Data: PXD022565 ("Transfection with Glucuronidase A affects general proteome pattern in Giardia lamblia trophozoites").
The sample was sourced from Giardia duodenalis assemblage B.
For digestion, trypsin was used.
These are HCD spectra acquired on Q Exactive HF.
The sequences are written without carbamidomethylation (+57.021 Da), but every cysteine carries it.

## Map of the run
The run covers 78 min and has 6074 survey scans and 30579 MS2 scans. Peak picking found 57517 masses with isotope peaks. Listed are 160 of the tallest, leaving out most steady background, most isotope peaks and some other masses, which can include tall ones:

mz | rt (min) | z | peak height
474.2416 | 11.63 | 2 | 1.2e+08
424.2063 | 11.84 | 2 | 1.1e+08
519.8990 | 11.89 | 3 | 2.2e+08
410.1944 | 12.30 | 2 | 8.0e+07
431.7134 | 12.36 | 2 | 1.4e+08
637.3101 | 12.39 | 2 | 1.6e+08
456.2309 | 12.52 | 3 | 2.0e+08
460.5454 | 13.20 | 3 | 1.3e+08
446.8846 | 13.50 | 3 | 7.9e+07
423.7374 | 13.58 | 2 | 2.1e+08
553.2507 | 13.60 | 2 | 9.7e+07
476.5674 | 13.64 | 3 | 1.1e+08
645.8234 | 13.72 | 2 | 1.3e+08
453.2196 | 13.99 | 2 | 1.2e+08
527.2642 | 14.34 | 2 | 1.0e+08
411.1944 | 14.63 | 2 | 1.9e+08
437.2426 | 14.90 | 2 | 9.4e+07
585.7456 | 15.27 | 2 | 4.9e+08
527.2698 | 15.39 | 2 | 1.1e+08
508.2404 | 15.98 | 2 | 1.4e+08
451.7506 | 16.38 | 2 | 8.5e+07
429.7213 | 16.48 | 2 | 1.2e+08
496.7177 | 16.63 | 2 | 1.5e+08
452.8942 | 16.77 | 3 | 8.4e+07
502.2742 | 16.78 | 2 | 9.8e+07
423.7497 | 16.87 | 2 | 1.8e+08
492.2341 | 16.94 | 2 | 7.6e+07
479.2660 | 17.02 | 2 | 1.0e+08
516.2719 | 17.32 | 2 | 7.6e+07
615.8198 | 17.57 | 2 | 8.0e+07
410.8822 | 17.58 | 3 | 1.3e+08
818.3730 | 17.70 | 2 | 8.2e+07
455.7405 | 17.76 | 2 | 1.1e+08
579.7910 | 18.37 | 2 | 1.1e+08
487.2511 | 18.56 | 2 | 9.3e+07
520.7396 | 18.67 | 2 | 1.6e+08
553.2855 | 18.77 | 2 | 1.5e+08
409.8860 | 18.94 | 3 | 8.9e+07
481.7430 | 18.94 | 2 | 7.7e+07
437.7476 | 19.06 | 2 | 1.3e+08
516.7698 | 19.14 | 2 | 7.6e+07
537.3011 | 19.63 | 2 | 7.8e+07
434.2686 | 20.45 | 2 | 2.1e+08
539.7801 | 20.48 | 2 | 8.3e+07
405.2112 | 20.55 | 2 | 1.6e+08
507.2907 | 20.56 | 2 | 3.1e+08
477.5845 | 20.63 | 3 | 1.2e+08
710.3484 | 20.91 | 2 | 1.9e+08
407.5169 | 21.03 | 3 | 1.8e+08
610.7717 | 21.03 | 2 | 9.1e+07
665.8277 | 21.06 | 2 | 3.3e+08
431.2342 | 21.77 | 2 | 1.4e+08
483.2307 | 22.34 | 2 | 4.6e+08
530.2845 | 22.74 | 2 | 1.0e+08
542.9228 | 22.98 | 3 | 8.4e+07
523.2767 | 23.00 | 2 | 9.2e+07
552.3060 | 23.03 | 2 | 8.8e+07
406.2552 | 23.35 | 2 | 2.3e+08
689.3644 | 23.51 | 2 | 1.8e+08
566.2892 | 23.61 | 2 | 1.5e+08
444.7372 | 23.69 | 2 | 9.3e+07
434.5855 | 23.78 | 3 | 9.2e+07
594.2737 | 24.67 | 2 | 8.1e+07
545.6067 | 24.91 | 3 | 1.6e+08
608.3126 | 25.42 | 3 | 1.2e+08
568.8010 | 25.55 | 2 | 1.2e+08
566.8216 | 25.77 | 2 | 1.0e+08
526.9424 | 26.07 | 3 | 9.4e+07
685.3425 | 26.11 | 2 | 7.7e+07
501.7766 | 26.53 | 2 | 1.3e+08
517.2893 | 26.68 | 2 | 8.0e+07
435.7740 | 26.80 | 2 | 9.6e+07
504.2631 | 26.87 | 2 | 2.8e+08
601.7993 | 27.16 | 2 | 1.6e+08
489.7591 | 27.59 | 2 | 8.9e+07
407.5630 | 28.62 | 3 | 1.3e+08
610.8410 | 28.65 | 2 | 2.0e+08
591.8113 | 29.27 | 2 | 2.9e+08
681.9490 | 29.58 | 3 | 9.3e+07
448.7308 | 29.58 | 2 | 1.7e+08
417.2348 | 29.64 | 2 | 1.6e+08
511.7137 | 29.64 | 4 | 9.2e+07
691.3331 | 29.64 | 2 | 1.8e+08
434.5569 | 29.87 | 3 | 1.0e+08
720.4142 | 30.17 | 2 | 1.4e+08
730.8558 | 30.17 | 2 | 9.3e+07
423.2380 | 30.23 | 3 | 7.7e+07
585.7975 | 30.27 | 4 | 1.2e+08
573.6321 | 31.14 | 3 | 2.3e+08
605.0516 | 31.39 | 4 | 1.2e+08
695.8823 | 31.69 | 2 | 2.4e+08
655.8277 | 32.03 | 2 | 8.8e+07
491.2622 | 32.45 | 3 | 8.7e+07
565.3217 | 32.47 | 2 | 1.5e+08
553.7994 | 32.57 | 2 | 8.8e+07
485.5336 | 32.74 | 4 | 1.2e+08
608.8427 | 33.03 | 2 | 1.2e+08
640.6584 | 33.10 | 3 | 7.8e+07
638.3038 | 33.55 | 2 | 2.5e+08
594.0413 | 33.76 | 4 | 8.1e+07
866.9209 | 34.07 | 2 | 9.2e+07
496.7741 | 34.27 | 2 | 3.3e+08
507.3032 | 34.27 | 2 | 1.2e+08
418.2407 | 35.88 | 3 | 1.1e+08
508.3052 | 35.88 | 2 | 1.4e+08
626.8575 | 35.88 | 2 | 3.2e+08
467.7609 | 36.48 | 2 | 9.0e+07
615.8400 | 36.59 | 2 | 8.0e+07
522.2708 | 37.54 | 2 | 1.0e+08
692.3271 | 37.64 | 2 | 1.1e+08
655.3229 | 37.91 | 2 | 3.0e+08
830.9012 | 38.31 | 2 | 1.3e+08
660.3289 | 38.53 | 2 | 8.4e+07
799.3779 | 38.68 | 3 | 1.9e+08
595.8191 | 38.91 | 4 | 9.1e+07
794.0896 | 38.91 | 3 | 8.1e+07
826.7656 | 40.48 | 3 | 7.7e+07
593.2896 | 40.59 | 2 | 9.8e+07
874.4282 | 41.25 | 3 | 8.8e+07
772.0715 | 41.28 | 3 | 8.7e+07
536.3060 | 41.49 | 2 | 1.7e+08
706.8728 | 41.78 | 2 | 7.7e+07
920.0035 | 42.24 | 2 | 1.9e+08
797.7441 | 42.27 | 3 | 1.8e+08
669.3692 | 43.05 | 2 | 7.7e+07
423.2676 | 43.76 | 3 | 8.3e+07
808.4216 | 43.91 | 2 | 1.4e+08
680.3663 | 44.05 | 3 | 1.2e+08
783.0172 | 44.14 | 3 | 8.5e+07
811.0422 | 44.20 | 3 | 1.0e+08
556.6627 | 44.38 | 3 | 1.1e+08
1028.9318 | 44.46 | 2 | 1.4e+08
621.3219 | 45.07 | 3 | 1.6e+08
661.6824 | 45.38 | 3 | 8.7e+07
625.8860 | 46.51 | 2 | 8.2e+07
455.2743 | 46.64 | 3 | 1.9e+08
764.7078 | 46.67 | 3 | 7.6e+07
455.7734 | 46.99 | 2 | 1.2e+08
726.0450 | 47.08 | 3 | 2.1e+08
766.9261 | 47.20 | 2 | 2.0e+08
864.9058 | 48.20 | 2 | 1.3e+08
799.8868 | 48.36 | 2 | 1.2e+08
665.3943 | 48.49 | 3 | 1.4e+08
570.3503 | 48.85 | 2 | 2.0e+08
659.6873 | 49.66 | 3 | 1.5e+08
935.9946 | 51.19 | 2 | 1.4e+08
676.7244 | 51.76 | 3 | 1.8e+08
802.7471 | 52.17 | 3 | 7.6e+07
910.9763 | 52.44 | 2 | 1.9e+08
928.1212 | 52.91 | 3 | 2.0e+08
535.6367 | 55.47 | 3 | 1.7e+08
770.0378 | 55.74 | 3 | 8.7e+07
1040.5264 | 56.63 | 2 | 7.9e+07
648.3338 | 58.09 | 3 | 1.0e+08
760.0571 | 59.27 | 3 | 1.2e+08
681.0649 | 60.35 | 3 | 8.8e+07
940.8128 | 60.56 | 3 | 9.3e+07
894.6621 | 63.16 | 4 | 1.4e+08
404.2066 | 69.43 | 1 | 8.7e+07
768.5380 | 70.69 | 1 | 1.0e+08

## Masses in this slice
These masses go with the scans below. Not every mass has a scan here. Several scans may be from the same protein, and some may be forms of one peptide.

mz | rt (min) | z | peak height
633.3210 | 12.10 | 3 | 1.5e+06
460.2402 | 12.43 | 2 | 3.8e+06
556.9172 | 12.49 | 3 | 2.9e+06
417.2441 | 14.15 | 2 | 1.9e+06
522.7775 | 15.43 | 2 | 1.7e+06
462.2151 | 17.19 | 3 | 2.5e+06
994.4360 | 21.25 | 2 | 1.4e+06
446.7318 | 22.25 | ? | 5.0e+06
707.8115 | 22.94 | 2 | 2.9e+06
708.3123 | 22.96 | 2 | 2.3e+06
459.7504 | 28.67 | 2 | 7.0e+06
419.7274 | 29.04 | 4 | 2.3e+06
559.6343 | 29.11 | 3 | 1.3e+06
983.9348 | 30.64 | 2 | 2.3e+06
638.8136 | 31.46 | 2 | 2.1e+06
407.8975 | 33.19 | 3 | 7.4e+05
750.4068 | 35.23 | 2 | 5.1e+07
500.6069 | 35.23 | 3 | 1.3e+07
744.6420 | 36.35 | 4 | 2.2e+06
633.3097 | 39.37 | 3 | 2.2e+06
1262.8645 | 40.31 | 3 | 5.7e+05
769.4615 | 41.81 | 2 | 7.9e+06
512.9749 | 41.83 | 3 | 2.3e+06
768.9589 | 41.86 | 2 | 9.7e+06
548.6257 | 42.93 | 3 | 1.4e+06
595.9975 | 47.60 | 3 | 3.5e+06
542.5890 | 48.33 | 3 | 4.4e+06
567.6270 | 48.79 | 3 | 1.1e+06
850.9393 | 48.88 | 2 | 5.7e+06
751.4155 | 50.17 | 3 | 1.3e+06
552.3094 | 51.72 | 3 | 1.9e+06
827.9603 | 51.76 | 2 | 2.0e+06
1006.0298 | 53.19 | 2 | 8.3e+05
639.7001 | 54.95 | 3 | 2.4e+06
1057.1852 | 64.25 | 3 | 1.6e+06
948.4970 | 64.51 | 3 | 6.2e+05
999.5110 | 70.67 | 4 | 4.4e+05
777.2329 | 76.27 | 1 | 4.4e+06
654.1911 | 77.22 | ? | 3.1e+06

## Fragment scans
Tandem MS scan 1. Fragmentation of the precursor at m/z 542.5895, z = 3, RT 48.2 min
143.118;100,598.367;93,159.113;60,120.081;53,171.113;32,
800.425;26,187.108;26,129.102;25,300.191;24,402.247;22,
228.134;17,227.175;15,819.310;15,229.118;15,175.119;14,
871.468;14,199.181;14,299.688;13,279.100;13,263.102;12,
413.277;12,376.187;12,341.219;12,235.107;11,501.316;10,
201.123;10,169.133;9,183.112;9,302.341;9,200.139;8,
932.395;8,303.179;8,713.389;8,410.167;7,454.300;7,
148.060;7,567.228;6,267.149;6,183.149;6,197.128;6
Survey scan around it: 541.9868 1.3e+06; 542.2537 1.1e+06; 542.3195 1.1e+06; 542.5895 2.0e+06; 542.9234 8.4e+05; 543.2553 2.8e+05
Peptide matches: {"LINGACVGSGDANYSK": "tentative, 60%", "other": "tentative, 40%"}
Labelled peaks: y1-H2O at 129.102, a2 at 199.181, b2 at 227.175, b3 at 341.219

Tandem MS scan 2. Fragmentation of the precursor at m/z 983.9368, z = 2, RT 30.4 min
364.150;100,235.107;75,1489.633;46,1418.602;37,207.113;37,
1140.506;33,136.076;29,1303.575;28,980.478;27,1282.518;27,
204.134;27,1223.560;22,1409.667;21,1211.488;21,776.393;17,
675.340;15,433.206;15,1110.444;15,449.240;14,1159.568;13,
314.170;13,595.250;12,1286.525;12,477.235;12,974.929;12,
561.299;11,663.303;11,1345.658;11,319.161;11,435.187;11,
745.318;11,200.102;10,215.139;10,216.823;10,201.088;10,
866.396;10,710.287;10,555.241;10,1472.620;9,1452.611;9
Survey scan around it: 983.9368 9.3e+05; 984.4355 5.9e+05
Peptide matches: {"QASLDGLATGDVEDGGSSCK": "good, 90%"}
Labelled peaks: b2 at 200.102, b6-NH3 at 555.241, y6 at 595.250, y7 at 710.287, parent-H2O 2+ at 974.929, y11 at 1110.444, y12 at 1211.488, y13 at 1282.518, y15 at 1452.611
Likely interfering peptide: YAEIADYCGFTNKNDGK/2 at m/z 983.43, with y2 at 204.134, b2 at 235.107, y3 at 319.161, b3 at 364.150, y4 at 433.206, b4 at 477.235, y5 at 561.299, y6 at 675.340, y7 at 776.393, y9 at 980.478, y10 at 1140.506, y11 at 1303.575, y12 at 1418.602, y13 at 1489.633

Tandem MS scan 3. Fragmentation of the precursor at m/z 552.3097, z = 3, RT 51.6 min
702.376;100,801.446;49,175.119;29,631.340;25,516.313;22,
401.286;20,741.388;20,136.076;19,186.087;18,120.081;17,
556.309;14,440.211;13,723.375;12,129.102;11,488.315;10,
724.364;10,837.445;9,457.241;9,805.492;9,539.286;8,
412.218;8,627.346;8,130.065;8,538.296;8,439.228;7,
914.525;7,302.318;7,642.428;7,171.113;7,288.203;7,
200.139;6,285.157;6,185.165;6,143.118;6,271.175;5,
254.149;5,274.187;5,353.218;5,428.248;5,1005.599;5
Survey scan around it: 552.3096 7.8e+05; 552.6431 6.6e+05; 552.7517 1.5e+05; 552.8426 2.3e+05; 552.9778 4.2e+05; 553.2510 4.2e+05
Peptide matches: {"QASGIVANLVADDLIR": "firm, 99%"}
Labelled peaks: GI-CO internal at 143.118, GI internal at 171.113, y1 at 175.119, AN internal at 186.087, y2-NH3 at 271.175, VAN internal at 285.157, y2 at 288.203, y3 at 401.286, b5-H2O at 439.228, b5-NH3 at 440.211, b5 at 457.241, y4 at 516.313, b6-H2O at 538.296, b6-NH3 at 539.286, b6 at 556.309, b7 at 627.346, y5 at 631.340, y6 at 702.376, b8-H2O at 723.375, b8-NH3 at 724.364, b8 at 741.388, y7 at 801.446, b9-NH3 at 837.445, y8 at 914.525

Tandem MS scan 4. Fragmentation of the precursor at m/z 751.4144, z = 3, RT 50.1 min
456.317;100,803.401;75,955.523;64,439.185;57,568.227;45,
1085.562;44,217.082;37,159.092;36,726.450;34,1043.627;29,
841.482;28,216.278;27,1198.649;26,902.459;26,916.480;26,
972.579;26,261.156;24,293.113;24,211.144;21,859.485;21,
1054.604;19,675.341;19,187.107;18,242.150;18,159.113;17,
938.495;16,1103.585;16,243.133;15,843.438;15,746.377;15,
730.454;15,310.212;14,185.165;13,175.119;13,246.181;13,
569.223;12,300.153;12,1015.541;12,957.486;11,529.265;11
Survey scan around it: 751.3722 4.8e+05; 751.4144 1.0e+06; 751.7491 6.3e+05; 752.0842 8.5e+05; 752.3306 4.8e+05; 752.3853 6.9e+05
Peptide matches: {"IKTGEQWLELVNDGNVPLVK": "good, 90%"}
Labelled peaks: immonium W at 159.092, y2 at 246.181, VPL internal at 310.212, y4 at 456.317, y7 at 726.450, y8 at 841.482, b7 at 843.438, y9 at 955.523, y10 at 1054.604, b9 at 1085.562, b10 at 1198.649

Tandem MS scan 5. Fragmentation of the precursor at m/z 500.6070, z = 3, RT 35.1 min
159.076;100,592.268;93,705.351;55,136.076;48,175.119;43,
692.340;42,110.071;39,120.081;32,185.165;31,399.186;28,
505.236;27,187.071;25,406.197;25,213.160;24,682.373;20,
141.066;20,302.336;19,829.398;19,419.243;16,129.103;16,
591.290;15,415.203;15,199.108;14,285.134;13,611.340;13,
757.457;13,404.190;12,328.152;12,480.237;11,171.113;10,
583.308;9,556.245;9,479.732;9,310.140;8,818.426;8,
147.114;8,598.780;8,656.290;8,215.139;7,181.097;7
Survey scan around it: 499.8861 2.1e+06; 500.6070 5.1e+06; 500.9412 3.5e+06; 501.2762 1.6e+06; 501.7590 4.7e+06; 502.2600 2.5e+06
Peptide matches: {"VLAPTEAIISTNDR": "firm, 99%"}
Labelled peaks: y1 at 175.119, a2 at 185.165, b2 at 213.160, PTE-H2O internal at 310.140, PTE internal at 328.152, APTE internal at 399.186, y3 at 404.190, y4 at 505.236, y5 at 592.268, b6 at 611.340, b7 at 682.373, y6 at 705.351

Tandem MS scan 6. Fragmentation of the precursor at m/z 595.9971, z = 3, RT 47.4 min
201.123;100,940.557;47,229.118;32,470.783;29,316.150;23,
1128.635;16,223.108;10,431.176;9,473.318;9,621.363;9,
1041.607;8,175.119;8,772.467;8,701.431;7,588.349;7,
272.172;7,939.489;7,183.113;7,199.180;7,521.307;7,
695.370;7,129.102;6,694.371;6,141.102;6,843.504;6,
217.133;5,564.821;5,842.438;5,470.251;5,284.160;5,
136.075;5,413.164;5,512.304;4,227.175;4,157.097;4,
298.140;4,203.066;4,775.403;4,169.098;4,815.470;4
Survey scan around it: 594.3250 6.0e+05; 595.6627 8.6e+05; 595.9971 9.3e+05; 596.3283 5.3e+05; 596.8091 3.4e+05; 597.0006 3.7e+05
Peptide matches: {"DLSDILSTPAALDAVKR picked at isotope +1": "tentative, 55%", "DLSDILSTPAALDAVRK picked at isotope +1": "tentative, 40%"}
More than one sequence is compatible with the scan.
Labelled peaks (best match): PA-CO internal at 141.102, PA internal at 169.098, y1 at 175.119, IL-CO internal at 199.180, a2 at 201.123, SD internal at 203.066, IL internal at 227.175, b2 at 229.118, b3-H2O at 298.140, b3 at 316.150, b4-H2O at 413.164, b4 at 431.176, y9 2+ at 470.783, y4 at 473.318, y10-H2O 2+ at 512.304, y10 2+ at 521.307, y11 2+ at 564.821, y5 at 588.349, y12 2+ at 621.363, y6 at 701.431, y7 at 772.467, y8 at 843.504, y9 at 940.557, y10 at 1041.607, y11 at 1128.635

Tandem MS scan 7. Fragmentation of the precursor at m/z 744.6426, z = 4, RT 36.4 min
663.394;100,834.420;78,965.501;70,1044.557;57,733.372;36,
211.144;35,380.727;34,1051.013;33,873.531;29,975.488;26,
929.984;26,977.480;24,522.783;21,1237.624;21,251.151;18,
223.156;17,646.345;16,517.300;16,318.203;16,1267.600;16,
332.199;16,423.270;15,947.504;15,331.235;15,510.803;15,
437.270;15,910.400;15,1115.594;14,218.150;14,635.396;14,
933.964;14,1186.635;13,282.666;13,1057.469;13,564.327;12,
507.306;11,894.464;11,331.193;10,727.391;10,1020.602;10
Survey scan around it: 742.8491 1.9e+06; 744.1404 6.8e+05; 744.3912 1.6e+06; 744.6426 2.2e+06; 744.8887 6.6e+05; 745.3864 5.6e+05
Peptide matches: {"KGLAHGVPIFSGQAASHEAAPITSEADLAK picked at isotope +2": "firm, 99%"}
Labelled peaks: PI internal at 211.144, y2 at 218.150, b6 2+ at 282.666, y3 at 331.235, b7 2+ at 332.199, b8 2+ at 380.727, b9 2+ at 437.270, b5 at 507.306, b10 2+ at 510.803, y5 at 517.300, y10 2+ at 522.783, b6 at 564.327, a7 at 635.396, y6 at 646.345, b7 at 663.394, y7 at 733.372, y8 at 834.420, b9 at 873.531, b18 2+ at 894.464, b19 2+ at 929.984, y19 2+ at 933.964, y9 at 947.504, b20 2+ at 965.501, y20 2+ at 977.480, b10 at 1020.602, y10 at 1044.557, y21 2+ at 1051.013, y11 at 1115.594, y12 at 1186.635

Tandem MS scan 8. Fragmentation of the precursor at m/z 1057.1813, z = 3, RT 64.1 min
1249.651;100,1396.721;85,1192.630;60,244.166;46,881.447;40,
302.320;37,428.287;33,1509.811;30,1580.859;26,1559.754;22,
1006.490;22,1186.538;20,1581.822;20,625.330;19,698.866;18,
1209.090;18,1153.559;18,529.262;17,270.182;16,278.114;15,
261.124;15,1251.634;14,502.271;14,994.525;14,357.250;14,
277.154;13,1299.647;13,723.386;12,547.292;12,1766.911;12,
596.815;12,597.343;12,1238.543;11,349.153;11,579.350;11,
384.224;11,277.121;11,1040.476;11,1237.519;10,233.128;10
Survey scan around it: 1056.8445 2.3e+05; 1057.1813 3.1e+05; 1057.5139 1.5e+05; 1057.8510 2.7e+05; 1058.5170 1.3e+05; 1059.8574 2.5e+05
Peptide matches: {"VVANYNFNDMSFWAIFGPTLGTHNDLPK picked at isotope +1": "good, 95%"}
Labelled peaks: y2 at 244.166, b3 at 270.182, NY internal at 278.114, ANY internal at 349.153, y3 at 357.250, b4 at 384.224, b5 at 547.292, y11 2+ at 596.815, y12 2+ at 625.330, y13 2+ at 698.866, y6 at 723.386, y8 at 881.447, y9 at 994.525, y11 at 1192.630, b11-H2O at 1237.519, y12 at 1249.651, y13 at 1396.721, y14 at 1509.811, y15 at 1580.859, y16 at 1766.911

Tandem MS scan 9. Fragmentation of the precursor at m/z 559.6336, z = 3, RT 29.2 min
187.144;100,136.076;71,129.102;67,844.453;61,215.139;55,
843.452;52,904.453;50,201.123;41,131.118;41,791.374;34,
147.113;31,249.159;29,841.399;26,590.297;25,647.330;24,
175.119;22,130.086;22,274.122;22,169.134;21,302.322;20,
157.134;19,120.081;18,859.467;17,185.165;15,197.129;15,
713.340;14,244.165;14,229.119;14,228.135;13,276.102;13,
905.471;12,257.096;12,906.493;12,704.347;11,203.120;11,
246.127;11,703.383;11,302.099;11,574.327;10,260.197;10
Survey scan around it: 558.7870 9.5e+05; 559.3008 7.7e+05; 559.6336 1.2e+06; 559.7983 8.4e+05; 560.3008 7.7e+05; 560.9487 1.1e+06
Peptide matches: {"KKDVDGYTALMHAVK picked at isotope +1": "speculative, 25%", "LRNEFTGVLTGENVK": "speculative, 15%", "other": "tentative, 60%"}
More than one sequence is compatible with the scan.
Labelled peaks (best match): b2 2+ at 129.102, y1-NH3 at 130.086, immonium Y at 136.076, y1 at 147.113

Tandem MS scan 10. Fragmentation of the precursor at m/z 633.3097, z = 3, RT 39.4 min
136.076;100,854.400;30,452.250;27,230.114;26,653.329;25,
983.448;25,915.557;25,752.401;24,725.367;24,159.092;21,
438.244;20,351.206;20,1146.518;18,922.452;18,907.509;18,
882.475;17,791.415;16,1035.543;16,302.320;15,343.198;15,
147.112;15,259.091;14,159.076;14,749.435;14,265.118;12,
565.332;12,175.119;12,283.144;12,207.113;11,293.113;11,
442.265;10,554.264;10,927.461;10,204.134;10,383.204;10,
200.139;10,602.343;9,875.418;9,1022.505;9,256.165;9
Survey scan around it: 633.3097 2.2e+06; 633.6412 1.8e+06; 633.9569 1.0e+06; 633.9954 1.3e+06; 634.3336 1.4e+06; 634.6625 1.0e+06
Peptide matches: {"FYKDVVYEECLTGFK": "good, 90%"}
Labelled peaks: immonium Y at 136.076, y1 at 147.112, TG internal at 159.076, EE internal at 259.091, YE-CO internal at 265.118, a2 at 283.144, YE internal at 293.113, KDV internal at 343.198, y3 at 351.206, KDVV internal at 442.265, y4 at 452.250, b4 at 554.264, y5 at 565.332, b5 at 653.329, y6 at 725.367, b6 at 752.401, y7 at 854.400, y8 at 983.448, y9 at 1146.518

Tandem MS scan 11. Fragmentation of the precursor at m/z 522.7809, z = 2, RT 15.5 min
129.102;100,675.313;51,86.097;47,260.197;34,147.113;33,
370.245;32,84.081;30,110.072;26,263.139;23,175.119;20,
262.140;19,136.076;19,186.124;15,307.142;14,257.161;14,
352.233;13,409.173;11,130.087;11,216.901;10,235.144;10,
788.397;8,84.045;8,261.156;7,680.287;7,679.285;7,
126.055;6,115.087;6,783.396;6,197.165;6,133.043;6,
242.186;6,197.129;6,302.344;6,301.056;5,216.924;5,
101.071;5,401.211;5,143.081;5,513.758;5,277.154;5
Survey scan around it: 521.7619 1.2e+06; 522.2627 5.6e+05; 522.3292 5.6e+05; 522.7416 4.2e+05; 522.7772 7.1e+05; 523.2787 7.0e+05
Peptide matches: {"AGKLPGDVCK": "good, 90%"}
Labelled peaks: immonium K-NH3 at 84.081, immonium L/I at 86.097, a2 at 101.071, y1-H2O at 129.102, y1-NH3 at 130.087, immonium C(cam) at 133.043, y1 at 147.113, b3 at 257.161, y2 at 307.142, b4-H2O at 352.233, b4 at 370.245, y6 at 675.313, y7 at 788.397

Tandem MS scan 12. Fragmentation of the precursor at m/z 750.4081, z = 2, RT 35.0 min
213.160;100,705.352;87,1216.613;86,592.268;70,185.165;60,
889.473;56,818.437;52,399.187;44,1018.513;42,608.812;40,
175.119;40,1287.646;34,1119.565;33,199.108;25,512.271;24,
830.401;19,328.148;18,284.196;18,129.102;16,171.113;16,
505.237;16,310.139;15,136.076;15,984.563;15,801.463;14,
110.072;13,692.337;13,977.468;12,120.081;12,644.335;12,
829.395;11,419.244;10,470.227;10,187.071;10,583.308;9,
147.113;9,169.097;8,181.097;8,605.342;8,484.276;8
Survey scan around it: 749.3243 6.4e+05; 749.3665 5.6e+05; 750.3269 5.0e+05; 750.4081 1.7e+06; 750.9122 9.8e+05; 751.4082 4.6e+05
Same neutral mass as scan 5, at another charge and at about the same time. Shared peaks include that scan's b2, y1, y4, y5 and y6.
Peptide matches: {"VLAPTEAIISTNDR": "firm, 99%"}
Labelled peaks: AP internal at 169.097, PT-CO internal at 171.113, y1 at 175.119, PT-H2O internal at 181.097, a2 at 185.165, PT internal at 199.108, b2 at 213.160, b3 at 284.196, PTE-H2O internal at 310.139, PTE internal at 328.148, APTE internal at 399.187, y4 at 505.237, PTEAI internal at 512.271, y5 at 592.268, y11 2+ at 608.812, y12 2+ at 644.335, y6 at 705.352, y7 at 818.437, y8 at 889.473, y9 at 1018.513, y10 at 1119.565, y11 at 1216.613, y12 at 1287.646

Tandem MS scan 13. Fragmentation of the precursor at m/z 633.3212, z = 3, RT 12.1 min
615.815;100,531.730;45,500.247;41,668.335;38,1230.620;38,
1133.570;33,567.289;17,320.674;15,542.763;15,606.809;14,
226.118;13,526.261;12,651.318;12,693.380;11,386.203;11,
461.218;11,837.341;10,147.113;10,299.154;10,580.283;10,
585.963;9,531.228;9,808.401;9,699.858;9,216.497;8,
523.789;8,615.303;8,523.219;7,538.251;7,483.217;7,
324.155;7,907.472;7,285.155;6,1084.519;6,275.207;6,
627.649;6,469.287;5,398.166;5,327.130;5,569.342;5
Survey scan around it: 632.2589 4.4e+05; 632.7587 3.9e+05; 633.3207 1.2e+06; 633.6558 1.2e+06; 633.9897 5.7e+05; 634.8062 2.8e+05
Peptide matches: {"AAKDNPAPPEVDSHGHKK": "firm, 99%"}
Labelled peaks: y1 at 147.113, y2 at 275.207, b6 2+ at 299.154, PPE internal at 324.155, DNP internal at 327.130, b4 at 386.203, DNPA internal at 398.166, y4 at 469.287, b5-NH3 at 483.217, b5 at 500.247, PPEVD internal at 538.251, y10 2+ at 567.289, y16 3+ at 585.963, y11-H2O 2+ at 606.809, y11 2+ at 615.815, parent-NH3 3+ at 627.649, b7 at 668.335, y6 at 693.380, y13 2+ at 699.858, y7 at 808.401, y8 at 907.472, y10 at 1133.570, y11 at 1230.620

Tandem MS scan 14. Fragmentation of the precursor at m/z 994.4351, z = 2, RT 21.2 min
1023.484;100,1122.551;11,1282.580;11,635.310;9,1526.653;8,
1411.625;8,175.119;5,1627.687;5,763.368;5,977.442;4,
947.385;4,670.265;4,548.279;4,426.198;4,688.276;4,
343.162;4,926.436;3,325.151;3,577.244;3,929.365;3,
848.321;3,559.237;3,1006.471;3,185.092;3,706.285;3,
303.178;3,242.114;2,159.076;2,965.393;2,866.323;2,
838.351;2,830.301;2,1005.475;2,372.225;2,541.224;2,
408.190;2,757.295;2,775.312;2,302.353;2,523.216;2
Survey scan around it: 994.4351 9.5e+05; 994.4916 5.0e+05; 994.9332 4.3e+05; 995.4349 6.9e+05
Peptide matches: {"TGTTTDECVPYQSGSTGAR": "firm, 99%"}
Labelled peaks: b2 at 159.076, y1 at 175.119, b3-H2O at 242.114, y3 at 303.178, b4-H2O at 343.162, y6 at 548.279, b6-H2O at 559.237, b6 at 577.244, y7 at 635.310, b7-H2O at 688.276, b7 at 706.285, y8 at 763.368, b8 at 866.323, y9 at 926.436, b9-H2O at 947.385, b9 at 965.393, y10-H2O at 1005.475, y10 at 1023.484, y11 at 1122.551, y12 at 1282.580, y13 at 1411.625, y14 at 1526.653, y15 at 1627.687

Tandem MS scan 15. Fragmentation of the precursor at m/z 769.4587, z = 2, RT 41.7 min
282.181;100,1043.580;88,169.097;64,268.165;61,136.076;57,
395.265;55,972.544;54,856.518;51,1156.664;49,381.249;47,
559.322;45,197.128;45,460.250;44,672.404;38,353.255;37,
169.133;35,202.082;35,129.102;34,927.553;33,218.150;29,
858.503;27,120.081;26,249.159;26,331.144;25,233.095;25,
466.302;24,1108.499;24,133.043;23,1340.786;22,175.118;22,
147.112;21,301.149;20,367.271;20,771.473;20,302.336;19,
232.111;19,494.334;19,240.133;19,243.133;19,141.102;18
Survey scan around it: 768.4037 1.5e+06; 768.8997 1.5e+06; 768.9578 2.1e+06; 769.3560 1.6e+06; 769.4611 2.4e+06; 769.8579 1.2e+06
Peptide matches: {"VPALLANSVIVNQAK picked at isotope +1": "firm, 99%"}
Labelled peaks: y1-H2O at 129.102, PA-CO internal at 141.102, y1 at 147.112, PA internal at 169.097, a2 at 169.133, b2 at 197.128, NS internal at 202.082, y2 at 218.150, b3 at 268.165, PAL internal at 282.181, NSV internal at 301.149, a4 at 353.255, b4 at 381.249, PALL internal at 395.265, y4 at 460.250, PALLA internal at 466.302, b5 at 494.334, y5 at 559.322, y6 at 672.404, y7 at 771.473, y8 at 858.503, y9 at 972.544, y10 at 1043.580, y11 at 1156.664, y13 at 1340.786

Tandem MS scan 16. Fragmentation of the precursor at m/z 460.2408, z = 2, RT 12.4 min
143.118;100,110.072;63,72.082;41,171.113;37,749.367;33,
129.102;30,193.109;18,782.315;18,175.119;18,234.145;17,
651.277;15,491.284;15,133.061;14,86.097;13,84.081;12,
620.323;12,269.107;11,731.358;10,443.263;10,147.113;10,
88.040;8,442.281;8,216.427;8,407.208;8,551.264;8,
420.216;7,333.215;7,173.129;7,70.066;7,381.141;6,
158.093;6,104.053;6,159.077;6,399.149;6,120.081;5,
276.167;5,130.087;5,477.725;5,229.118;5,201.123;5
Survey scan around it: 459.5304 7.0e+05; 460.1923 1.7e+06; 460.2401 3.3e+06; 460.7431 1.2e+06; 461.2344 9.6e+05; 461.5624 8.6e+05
Peptide matches: {"AVEEGTVSK": "firm, 99%"}
Labelled peaks: immonium V at 72.082, immonium K-NH3 at 84.081, y1-H2O at 129.102, y1-NH3 at 130.087, a2 at 143.118, y1 at 147.113, GT internal at 159.077, b2 at 171.113, TV-CO internal at 173.129, TV internal at 201.123, VE internal at 229.118, y2 at 234.145, y3 at 333.215, y5 at 491.284, y6 at 620.323, y7-H2O at 731.358, y7 at 749.367

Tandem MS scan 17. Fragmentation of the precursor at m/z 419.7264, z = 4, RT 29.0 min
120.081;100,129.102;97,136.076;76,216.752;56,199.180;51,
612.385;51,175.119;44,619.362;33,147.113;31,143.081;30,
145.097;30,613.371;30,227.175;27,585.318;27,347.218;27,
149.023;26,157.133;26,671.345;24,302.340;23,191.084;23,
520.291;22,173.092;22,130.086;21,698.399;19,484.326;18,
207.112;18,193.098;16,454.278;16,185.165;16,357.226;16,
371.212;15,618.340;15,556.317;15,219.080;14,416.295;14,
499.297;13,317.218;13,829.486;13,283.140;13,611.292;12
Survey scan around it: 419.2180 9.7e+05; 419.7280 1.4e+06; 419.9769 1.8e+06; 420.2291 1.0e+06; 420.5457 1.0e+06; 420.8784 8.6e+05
Peptide matches: {"KKDVDGYTALMHAVK": "good, 90%"}
Labelled peaks: b2 2+ at 129.102, y1-NH3 at 130.086, immonium Y at 136.076, y1 at 147.113, y3 at 317.218, y4 at 454.278, y5 at 585.318, y6 at 698.399

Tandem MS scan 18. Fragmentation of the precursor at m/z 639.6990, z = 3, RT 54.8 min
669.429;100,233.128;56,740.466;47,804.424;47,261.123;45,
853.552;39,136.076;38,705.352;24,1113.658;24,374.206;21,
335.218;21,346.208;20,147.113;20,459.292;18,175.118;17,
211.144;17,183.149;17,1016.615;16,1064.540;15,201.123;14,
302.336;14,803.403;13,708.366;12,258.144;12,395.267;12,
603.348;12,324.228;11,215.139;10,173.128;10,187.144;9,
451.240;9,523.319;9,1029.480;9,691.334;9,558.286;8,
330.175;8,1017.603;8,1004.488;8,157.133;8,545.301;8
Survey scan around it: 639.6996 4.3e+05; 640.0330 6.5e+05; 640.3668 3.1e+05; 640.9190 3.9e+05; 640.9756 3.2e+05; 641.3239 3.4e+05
Peptide matches: {"SNKIDFVPYLAPLLAQK": "firm, 99%"}
Labelled peaks: immonium Y at 136.076, y1 at 147.113, PL-CO internal at 183.149, PL internal at 211.144, PY-CO internal at 233.128, y2-NH3 at 258.144, PY internal at 261.123, PLL internal at 324.228, b3 at 330.175, y6 2+ at 335.218, y3 at 346.208, PYL internal at 374.206, LAPL internal at 395.267, b8 2+ at 451.240, y4 at 459.292, b5 at 558.286, y6 at 669.429, b6 at 705.352, y7 at 740.466, b7 at 804.424, y8 at 853.552, y9 at 1016.615, b9 at 1064.540, y10 at 1113.658

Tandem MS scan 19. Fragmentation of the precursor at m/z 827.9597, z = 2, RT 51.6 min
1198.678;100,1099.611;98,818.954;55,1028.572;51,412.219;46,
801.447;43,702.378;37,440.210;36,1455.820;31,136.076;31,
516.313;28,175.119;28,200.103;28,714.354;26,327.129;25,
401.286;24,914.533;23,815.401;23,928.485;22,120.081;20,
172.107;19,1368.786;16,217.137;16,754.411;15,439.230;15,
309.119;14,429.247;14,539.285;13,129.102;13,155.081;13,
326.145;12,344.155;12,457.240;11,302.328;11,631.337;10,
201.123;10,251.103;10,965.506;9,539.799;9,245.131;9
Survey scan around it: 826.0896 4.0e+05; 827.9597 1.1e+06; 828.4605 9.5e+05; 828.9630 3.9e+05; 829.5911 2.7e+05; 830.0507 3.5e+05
The same neutral mass as scan 3, at another charge and at about the same time. Shared peaks include that scan's b5, y1, y3, y4, y5, y6, y7 and y8.
Peptide matches: {"QASGIVANLVADDLIR": "firm, 99%"}
Labelled peaks: a2 at 172.107, y1 at 175.119, b2 at 200.103, b4-H2O at 326.145, b4-NH3 at 327.129, b4 at 344.155, y3 at 401.286, a5 at 429.247, b5-H2O at 439.230, b5-NH3 at 440.210, b5 at 457.240, y4 at 516.313, b6-NH3 at 539.285, y5 at 631.337, y6 at 702.378, y7 at 801.447, parent-H2O 2+ at 818.954, y8 at 914.533, y9 at 1028.572, y10 at 1099.611, y11 at 1198.678, y13 at 1368.786, y14 at 1455.820

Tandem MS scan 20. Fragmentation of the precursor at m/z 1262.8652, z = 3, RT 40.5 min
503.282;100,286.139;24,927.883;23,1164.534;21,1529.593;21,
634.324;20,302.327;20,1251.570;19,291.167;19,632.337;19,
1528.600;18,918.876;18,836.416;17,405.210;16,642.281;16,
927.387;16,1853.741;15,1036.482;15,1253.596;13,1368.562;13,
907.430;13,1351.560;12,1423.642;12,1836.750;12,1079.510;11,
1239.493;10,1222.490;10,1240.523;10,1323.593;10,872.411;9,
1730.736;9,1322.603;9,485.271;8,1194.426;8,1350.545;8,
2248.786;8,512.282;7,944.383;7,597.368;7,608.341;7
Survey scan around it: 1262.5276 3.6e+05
Peptide matches: no peptide assigned

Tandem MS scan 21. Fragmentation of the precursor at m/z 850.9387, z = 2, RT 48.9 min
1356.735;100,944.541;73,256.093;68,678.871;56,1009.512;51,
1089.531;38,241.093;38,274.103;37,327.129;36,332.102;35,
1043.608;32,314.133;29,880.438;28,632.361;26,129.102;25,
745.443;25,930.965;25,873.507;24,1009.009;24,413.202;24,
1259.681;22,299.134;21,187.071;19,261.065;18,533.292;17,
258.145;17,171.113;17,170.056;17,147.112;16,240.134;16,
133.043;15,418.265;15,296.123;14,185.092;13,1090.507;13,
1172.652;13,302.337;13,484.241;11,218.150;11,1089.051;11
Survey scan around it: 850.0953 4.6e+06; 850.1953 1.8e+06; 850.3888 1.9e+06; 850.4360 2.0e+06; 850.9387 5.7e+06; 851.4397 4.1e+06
Peptide matches: {"ADSAPSEVAQIVDASLK": "firm, 99%"}
Labelled peaks: y1-H2O at 129.102, y1 at 147.112, VA internal at 171.113, PS internal at 185.092, b2 at 187.071, b3-H2O at 256.093, b3 at 274.103, PSE-H2O internal at 296.123, PSE internal at 314.133, b4-H2O at 327.129, PSEV internal at 413.202, y4 at 418.265, PSEVA internal at 484.241, y5 at 533.292, y6 at 632.361, y13 2+ at 678.871, y7 at 745.443, y8 at 873.507, y9 at 944.541, y10 at 1043.608, y11 at 1172.652, y12 at 1259.681, y13 at 1356.735

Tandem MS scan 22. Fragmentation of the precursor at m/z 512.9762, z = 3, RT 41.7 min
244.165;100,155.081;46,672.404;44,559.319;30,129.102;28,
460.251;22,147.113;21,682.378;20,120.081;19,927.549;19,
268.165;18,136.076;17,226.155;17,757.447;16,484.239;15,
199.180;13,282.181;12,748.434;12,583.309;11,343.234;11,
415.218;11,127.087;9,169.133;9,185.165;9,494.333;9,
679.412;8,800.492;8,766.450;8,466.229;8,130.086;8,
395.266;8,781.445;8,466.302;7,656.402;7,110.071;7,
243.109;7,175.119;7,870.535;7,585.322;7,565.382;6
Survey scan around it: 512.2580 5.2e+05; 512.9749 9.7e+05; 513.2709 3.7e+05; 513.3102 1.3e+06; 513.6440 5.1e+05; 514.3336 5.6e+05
Peptide matches: {"VPALLANSVIVNQAK": "firm, 99%"}
Labelled peaks: y1-H2O at 129.102, y1-NH3 at 130.086, y1 at 147.113, a2 at 169.133, b3 at 268.165, PAL internal at 282.181, PALL internal at 395.266, y4 at 460.251, PALLA internal at 466.302, b5 at 494.333, y5 at 559.319, y6 at 672.404, b7 at 679.412, b8-H2O at 748.434, b8 at 766.450

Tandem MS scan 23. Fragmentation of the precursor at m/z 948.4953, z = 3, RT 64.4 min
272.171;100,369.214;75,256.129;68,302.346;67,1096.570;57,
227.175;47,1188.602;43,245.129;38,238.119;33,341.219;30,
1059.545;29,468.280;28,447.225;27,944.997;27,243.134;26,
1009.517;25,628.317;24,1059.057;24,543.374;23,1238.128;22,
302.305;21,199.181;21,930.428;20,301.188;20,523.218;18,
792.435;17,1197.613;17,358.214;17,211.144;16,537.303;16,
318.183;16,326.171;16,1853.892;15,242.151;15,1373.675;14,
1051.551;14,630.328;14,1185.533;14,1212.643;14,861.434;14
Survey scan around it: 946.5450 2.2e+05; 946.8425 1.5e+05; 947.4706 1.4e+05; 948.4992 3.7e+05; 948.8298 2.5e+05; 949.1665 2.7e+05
Peptide matches: {"PSALVCVVEGFEPIECVTVVDVLRR": "good, 85%", "other": "speculative, 15%"}
Labelled peaks: b3-H2O at 238.119, b3 at 256.129, a4 at 341.219, b4 at 369.214, b5 at 468.280, y4 at 543.374, b6 at 628.317, y16 2+ at 944.997, y17 2+ at 1009.517, y18 2+ at 1059.057, y20 2+ at 1188.602, y21 2+ at 1238.128

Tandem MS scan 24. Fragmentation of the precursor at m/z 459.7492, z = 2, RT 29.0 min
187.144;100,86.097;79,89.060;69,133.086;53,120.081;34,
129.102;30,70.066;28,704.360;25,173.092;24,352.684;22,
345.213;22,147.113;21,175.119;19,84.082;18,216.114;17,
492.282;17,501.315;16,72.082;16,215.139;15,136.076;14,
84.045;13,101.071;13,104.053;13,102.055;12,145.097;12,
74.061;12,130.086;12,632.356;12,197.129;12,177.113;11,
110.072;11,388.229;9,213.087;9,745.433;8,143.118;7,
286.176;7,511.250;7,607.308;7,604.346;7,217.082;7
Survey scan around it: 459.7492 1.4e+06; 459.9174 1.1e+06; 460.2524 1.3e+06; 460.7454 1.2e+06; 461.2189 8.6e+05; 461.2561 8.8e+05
Peptide matches: {"TIPDFPTK": "firm, 99%"}
Labelled peaks: immonium P at 70.066, a1 at 74.061, immonium K-NH3 at 84.082, immonium L/I at 86.097, immonium F at 120.081, y1-H2O at 129.102, y1-NH3 at 130.086, y1 at 147.113, a2 at 187.144, b2-H2O at 197.129, PD internal at 213.087, b2 at 215.139, y3 at 345.213, y6 2+ at 352.684, y4 at 492.282, y5 at 607.308, y6 at 704.360

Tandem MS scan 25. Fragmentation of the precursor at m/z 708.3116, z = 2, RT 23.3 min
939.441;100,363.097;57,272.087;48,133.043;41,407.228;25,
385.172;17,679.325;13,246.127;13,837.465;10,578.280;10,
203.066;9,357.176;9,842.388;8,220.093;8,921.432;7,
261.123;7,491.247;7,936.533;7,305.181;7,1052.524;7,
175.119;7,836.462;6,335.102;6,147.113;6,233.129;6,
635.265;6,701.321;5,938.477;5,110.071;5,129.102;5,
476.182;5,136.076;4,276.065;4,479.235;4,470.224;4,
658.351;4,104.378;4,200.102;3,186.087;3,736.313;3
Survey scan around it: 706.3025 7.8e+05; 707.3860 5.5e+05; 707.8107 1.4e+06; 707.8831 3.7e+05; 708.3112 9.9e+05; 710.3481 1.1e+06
Peptide matches: {"SDCLPYTSGETGK picked at isotope +1": "firm, 99%"}
Labelled peaks: y1-H2O at 129.102, immonium C(cam) at 133.043, immonium Y at 136.076, y1 at 147.113, b2 at 203.066, PY-CO internal at 233.129, PY internal at 261.123, DC internal at 276.065, y3 at 305.181, a3 at 335.102, b3 at 363.097, y9 2+ at 470.224, b4 at 476.182, y5 at 491.247, y6 at 578.280, PYTSGE internal at 635.265, y7 at 679.325, y8 at 842.388, y9-H2O at 921.432, y9 at 939.441, y10 at 1052.524

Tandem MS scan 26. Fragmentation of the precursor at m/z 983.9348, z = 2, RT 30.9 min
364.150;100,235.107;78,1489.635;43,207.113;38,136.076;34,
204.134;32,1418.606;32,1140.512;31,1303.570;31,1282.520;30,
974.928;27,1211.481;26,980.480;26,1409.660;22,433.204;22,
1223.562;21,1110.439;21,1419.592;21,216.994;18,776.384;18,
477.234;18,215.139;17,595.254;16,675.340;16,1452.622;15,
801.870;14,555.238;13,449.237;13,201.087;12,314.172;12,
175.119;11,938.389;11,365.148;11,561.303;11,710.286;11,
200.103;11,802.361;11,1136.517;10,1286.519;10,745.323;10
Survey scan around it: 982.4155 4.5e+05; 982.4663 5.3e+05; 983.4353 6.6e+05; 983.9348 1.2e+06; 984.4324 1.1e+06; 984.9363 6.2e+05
The same precursor as scan 2. Recurring here: that scan's b2, y6, y7, y11, y12, y13 and y15.
Peptide matches: {"QASLDGLATGDVEDGGSSCK": "good, 90%"}
Labelled peaks: b2 at 200.103, b6-NH3 at 555.238, y6 at 595.254, y7 at 710.286, y9 at 938.389, parent-H2O 2+ at 974.928, y11 at 1110.439, y12 at 1211.481, y13 at 1282.520, y15 at 1452.622
Likely interfering peptide: YAEIADYCGFTNKNDGK/2 at m/z 983.43, with y2 at 204.134, b2 at 235.107, b3 at 364.150, y4 at 433.204, b4 at 477.234, y5 at 561.303, y6 at 675.340, y7 at 776.384, y9 at 980.480, y10 at 1140.512, y11 at 1303.570, y12 at 1418.606, y13 at 1489.635

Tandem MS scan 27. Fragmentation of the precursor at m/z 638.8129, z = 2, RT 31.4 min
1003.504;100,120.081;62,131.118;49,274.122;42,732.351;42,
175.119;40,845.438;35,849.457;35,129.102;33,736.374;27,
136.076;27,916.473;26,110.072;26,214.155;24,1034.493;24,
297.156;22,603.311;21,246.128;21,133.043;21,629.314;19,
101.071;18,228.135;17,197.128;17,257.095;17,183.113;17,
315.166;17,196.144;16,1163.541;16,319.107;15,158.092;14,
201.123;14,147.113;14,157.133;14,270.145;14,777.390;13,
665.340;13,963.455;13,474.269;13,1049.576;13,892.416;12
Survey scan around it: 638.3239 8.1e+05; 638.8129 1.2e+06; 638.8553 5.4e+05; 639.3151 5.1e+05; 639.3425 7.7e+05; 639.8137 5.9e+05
Peptide matches: {"ICSALEEAVER": "firm, 99%"}
Labelled peaks: immonium C(cam) at 133.043, y1-NH3 at 158.092, y1 at 175.119, a2 at 246.128, b2 at 274.122, CSA internal at 319.107, y4 at 474.269, y5 at 603.311, y6 at 732.351, y7 at 845.438, y8 at 916.473, y9 at 1003.504, y10 at 1163.541

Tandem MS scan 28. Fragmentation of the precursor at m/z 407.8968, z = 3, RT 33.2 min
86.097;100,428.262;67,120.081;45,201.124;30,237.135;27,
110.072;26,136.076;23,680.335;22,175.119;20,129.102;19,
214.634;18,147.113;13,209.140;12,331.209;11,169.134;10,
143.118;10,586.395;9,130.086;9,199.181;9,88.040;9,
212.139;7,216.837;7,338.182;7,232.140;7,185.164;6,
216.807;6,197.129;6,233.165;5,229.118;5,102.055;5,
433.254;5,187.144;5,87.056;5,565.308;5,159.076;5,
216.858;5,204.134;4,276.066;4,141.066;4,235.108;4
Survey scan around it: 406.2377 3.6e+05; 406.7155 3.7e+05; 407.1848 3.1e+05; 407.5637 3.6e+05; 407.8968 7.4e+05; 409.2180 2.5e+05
Peptide matches: {"HVTINDLPVGR picked at isotope +1": "good, 90%"}
Labelled peaks: immonium L/I at 86.097, immonium N at 87.056, immonium D at 88.040, immonium H at 110.072, PV-CO internal at 169.134, y1 at 175.119, PV internal at 197.129, VT internal at 201.124, a2 at 209.140, y4 2+ at 214.634, DL internal at 229.118, y2 at 232.140, b2 at 237.135, y3 at 331.209, b3 at 338.182, y4 at 428.262, b4-H2O at 433.254, b5 at 565.308, b6 at 680.335

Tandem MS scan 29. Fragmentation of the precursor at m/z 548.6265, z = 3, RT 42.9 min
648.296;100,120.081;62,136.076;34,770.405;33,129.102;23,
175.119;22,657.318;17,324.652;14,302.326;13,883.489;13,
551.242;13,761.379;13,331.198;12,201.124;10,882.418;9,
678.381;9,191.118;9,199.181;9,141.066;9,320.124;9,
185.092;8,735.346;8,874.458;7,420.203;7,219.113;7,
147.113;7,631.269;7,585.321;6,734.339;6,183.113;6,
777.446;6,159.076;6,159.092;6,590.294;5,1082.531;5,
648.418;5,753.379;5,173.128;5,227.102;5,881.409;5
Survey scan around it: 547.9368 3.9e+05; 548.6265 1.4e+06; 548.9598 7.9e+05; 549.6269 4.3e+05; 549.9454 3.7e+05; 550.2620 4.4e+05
Peptide matches: {"ANKDDILIIPMNMR": "firm, 99%"}
Labelled peaks: y1 at 175.119, y5 2+ at 324.652, y3 at 420.203, y4 at 551.242, y5-NH3 at 631.269, y5 at 648.296, b6 at 657.318, b7-NH3 at 753.379, y6 at 761.379, b7 at 770.405, y7 at 874.458, b8 at 883.489

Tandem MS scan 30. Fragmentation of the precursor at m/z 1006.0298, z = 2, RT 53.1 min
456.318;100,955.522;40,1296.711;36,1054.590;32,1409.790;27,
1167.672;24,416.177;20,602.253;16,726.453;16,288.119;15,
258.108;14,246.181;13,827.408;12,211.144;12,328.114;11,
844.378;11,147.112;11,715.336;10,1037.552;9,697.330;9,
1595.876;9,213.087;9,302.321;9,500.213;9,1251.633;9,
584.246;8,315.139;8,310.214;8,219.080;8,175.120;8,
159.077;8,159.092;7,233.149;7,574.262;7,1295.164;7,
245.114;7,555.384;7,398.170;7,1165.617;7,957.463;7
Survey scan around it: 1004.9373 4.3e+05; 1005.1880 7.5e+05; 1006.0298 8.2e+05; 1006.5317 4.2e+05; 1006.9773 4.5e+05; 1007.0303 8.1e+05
Relative to scan 4, the neutral mass is about 241.18 Da lighter. Shared peaks include scan 4's y2, y4, y7, y9 and y10. Moved by the same mass: that scan's b7 to 602.253 (b5 here), b9 to 844.378 (b7 here), b10 to 957.463 (b8 here).
Peptide matches: {"TGEQWLELVNDGNVPLVK": "firm, 99%"}
Labelled peaks: y1 at 147.112, b2 at 159.077, immonium W at 159.092, PL internal at 211.144, y2 at 246.181, EQ internal at 258.108, b3 at 288.119, VPL internal at 310.214, b4-H2O at 398.170, b4 at 416.177, y4 at 456.318, y5 at 555.384, a5 at 574.262, b5-H2O at 584.246, b5 at 602.253, b6-H2O at 697.330, b6 at 715.336, y7 at 726.453, b7 at 844.378, y9 at 955.522, b8 at 957.463, y10-NH3 at 1037.552, y10 at 1054.590, y11 at 1167.672, y12 at 1296.711, y13 at 1409.790, y14 at 1595.876

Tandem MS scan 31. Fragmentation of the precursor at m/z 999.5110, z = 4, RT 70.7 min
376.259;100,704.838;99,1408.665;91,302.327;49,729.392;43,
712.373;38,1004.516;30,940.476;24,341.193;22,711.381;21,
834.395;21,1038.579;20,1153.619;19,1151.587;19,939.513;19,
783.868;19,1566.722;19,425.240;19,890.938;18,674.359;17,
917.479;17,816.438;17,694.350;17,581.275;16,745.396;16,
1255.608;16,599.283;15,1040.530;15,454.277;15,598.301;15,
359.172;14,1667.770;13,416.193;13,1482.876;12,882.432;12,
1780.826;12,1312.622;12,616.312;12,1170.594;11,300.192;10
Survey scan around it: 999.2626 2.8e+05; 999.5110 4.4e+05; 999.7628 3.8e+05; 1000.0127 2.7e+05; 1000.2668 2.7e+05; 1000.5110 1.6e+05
Peptide matches: unassigned

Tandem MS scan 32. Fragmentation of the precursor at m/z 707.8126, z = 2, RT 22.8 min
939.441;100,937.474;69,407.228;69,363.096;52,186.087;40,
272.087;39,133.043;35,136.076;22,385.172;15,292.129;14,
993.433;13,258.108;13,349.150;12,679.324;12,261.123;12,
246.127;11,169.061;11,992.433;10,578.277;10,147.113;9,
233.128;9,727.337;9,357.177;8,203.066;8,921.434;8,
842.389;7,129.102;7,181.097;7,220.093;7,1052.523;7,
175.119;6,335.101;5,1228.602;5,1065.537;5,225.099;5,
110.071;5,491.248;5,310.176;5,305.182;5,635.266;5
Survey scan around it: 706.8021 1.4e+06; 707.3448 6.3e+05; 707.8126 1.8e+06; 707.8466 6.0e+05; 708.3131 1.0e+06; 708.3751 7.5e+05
Peptide matches: {"SDCLPYTSGETGK": "firm, 99%"}
Labelled peaks: y1-H2O at 129.102, immonium C(cam) at 133.043, immonium Y at 136.076, y1 at 147.113, b2 at 203.066, y3 at 305.182, a3 at 335.101, b3 at 363.096, y5 at 491.248, y6 at 578.277, PYTSGE internal at 635.266, y7 at 679.324, y8 at 842.389, y9-H2O at 921.434, y9 at 939.441, y10 at 1052.523

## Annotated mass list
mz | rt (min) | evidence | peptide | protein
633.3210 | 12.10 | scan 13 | AAKDNPAPPEVDSHGHKK | -
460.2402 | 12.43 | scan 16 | AVEEGTVSK | -
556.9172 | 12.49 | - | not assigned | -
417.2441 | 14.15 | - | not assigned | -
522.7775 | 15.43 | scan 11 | AGKLPGDVCK | adenine phosphoribosyltransferase (A0A132NUW4)
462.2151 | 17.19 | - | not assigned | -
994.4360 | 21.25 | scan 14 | TGTTTDECVPYQSGSTGAR | -
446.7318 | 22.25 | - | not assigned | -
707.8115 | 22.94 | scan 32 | SDCLPYTSGETGK | -
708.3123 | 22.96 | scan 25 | SDCLPYTSGETGK picked at isotope +1 | -
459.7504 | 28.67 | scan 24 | TIPDFPTK | adenine phosphoribosyltransferase (A0A132NUW4)
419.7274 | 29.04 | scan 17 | KKDVDGYTALMHAVK | Protein 21.1 (A0A132NYH3)
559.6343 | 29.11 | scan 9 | KKDVDGYTALMHAVK picked at isotope +1 (only a guess) | Protein 21.1 (A0A132NYH3), if the peptide is right
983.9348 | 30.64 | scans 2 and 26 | QASLDGLATGDVEDGGSSCK | -
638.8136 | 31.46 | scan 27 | ICSALEEAVER | -
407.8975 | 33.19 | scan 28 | HVTINDLPVGR picked at isotope +1 | Peroxiredoxin / Thioredoxin peroxidase (A0A132P0L8)
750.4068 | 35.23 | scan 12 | VLAPTEAIISTNDR | -
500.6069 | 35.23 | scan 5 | VLAPTEAIISTNDR | -
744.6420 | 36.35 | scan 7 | KGLAHGVPIFSGQAASHEAAPITSEADLAK picked at isotope +2 | -
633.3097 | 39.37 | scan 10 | FYKDVVYEECLTGFK | -
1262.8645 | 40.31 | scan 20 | not assigned | -
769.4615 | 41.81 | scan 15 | VPALLANSVIVNQAK picked at isotope +1 | -
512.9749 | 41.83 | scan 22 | VPALLANSVIVNQAK | -
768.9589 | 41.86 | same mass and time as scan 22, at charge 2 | VPALLANSVIVNQAK | -
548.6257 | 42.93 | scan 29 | ANKDDILIIPMNMR | -
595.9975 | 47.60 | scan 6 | DLSDILSTPAALDAVKR picked at isotope +1 (uncertain) | adenine phosphoribosyltransferase (A0A132NUW4), if the peptide is right
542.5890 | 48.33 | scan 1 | LINGACVGSGDANYSK (uncertain) | -
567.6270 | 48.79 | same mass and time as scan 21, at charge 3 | ADSAPSEVAQIVDASLK | -
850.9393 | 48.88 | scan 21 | ADSAPSEVAQIVDASLK | -
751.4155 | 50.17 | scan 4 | IKTGEQWLELVNDGNVPLVK | Protein 21.1 (A0A132NYH3)
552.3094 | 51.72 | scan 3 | QASGIVANLVADDLIR | -
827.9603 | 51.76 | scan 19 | QASGIVANLVADDLIR | -
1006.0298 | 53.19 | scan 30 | TGEQWLELVNDGNVPLVK | Protein 21.1 (A0A132NYH3)
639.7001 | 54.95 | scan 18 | SNKIDFVPYLAPLLAQK | -
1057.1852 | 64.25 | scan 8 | VVANYNFNDMSFWAIFGPTLGTHNDLPK picked at isotope +1 | -
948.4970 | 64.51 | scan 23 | PSALVCVVEGFEPIECVTVVDVLRR | -
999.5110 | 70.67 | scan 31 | not assigned | -
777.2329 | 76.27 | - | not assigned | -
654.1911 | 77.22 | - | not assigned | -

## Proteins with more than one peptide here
- Scans 4, 17 and 30: 3 peptides of Protein 21.1 (QR46_0839, A0A132NYH3). These scans cover residues 5-24 and 64-78 of its 392 residues. Scan 9 may belong here too.
- Scans 11 and 24: 2 peptides of adenine phosphoribosyltransferase (QR46_2132, A0A132NUW4). These scans cover residues 14-21 and 85-94 of its 180 residues. Scan 6 may belong here too.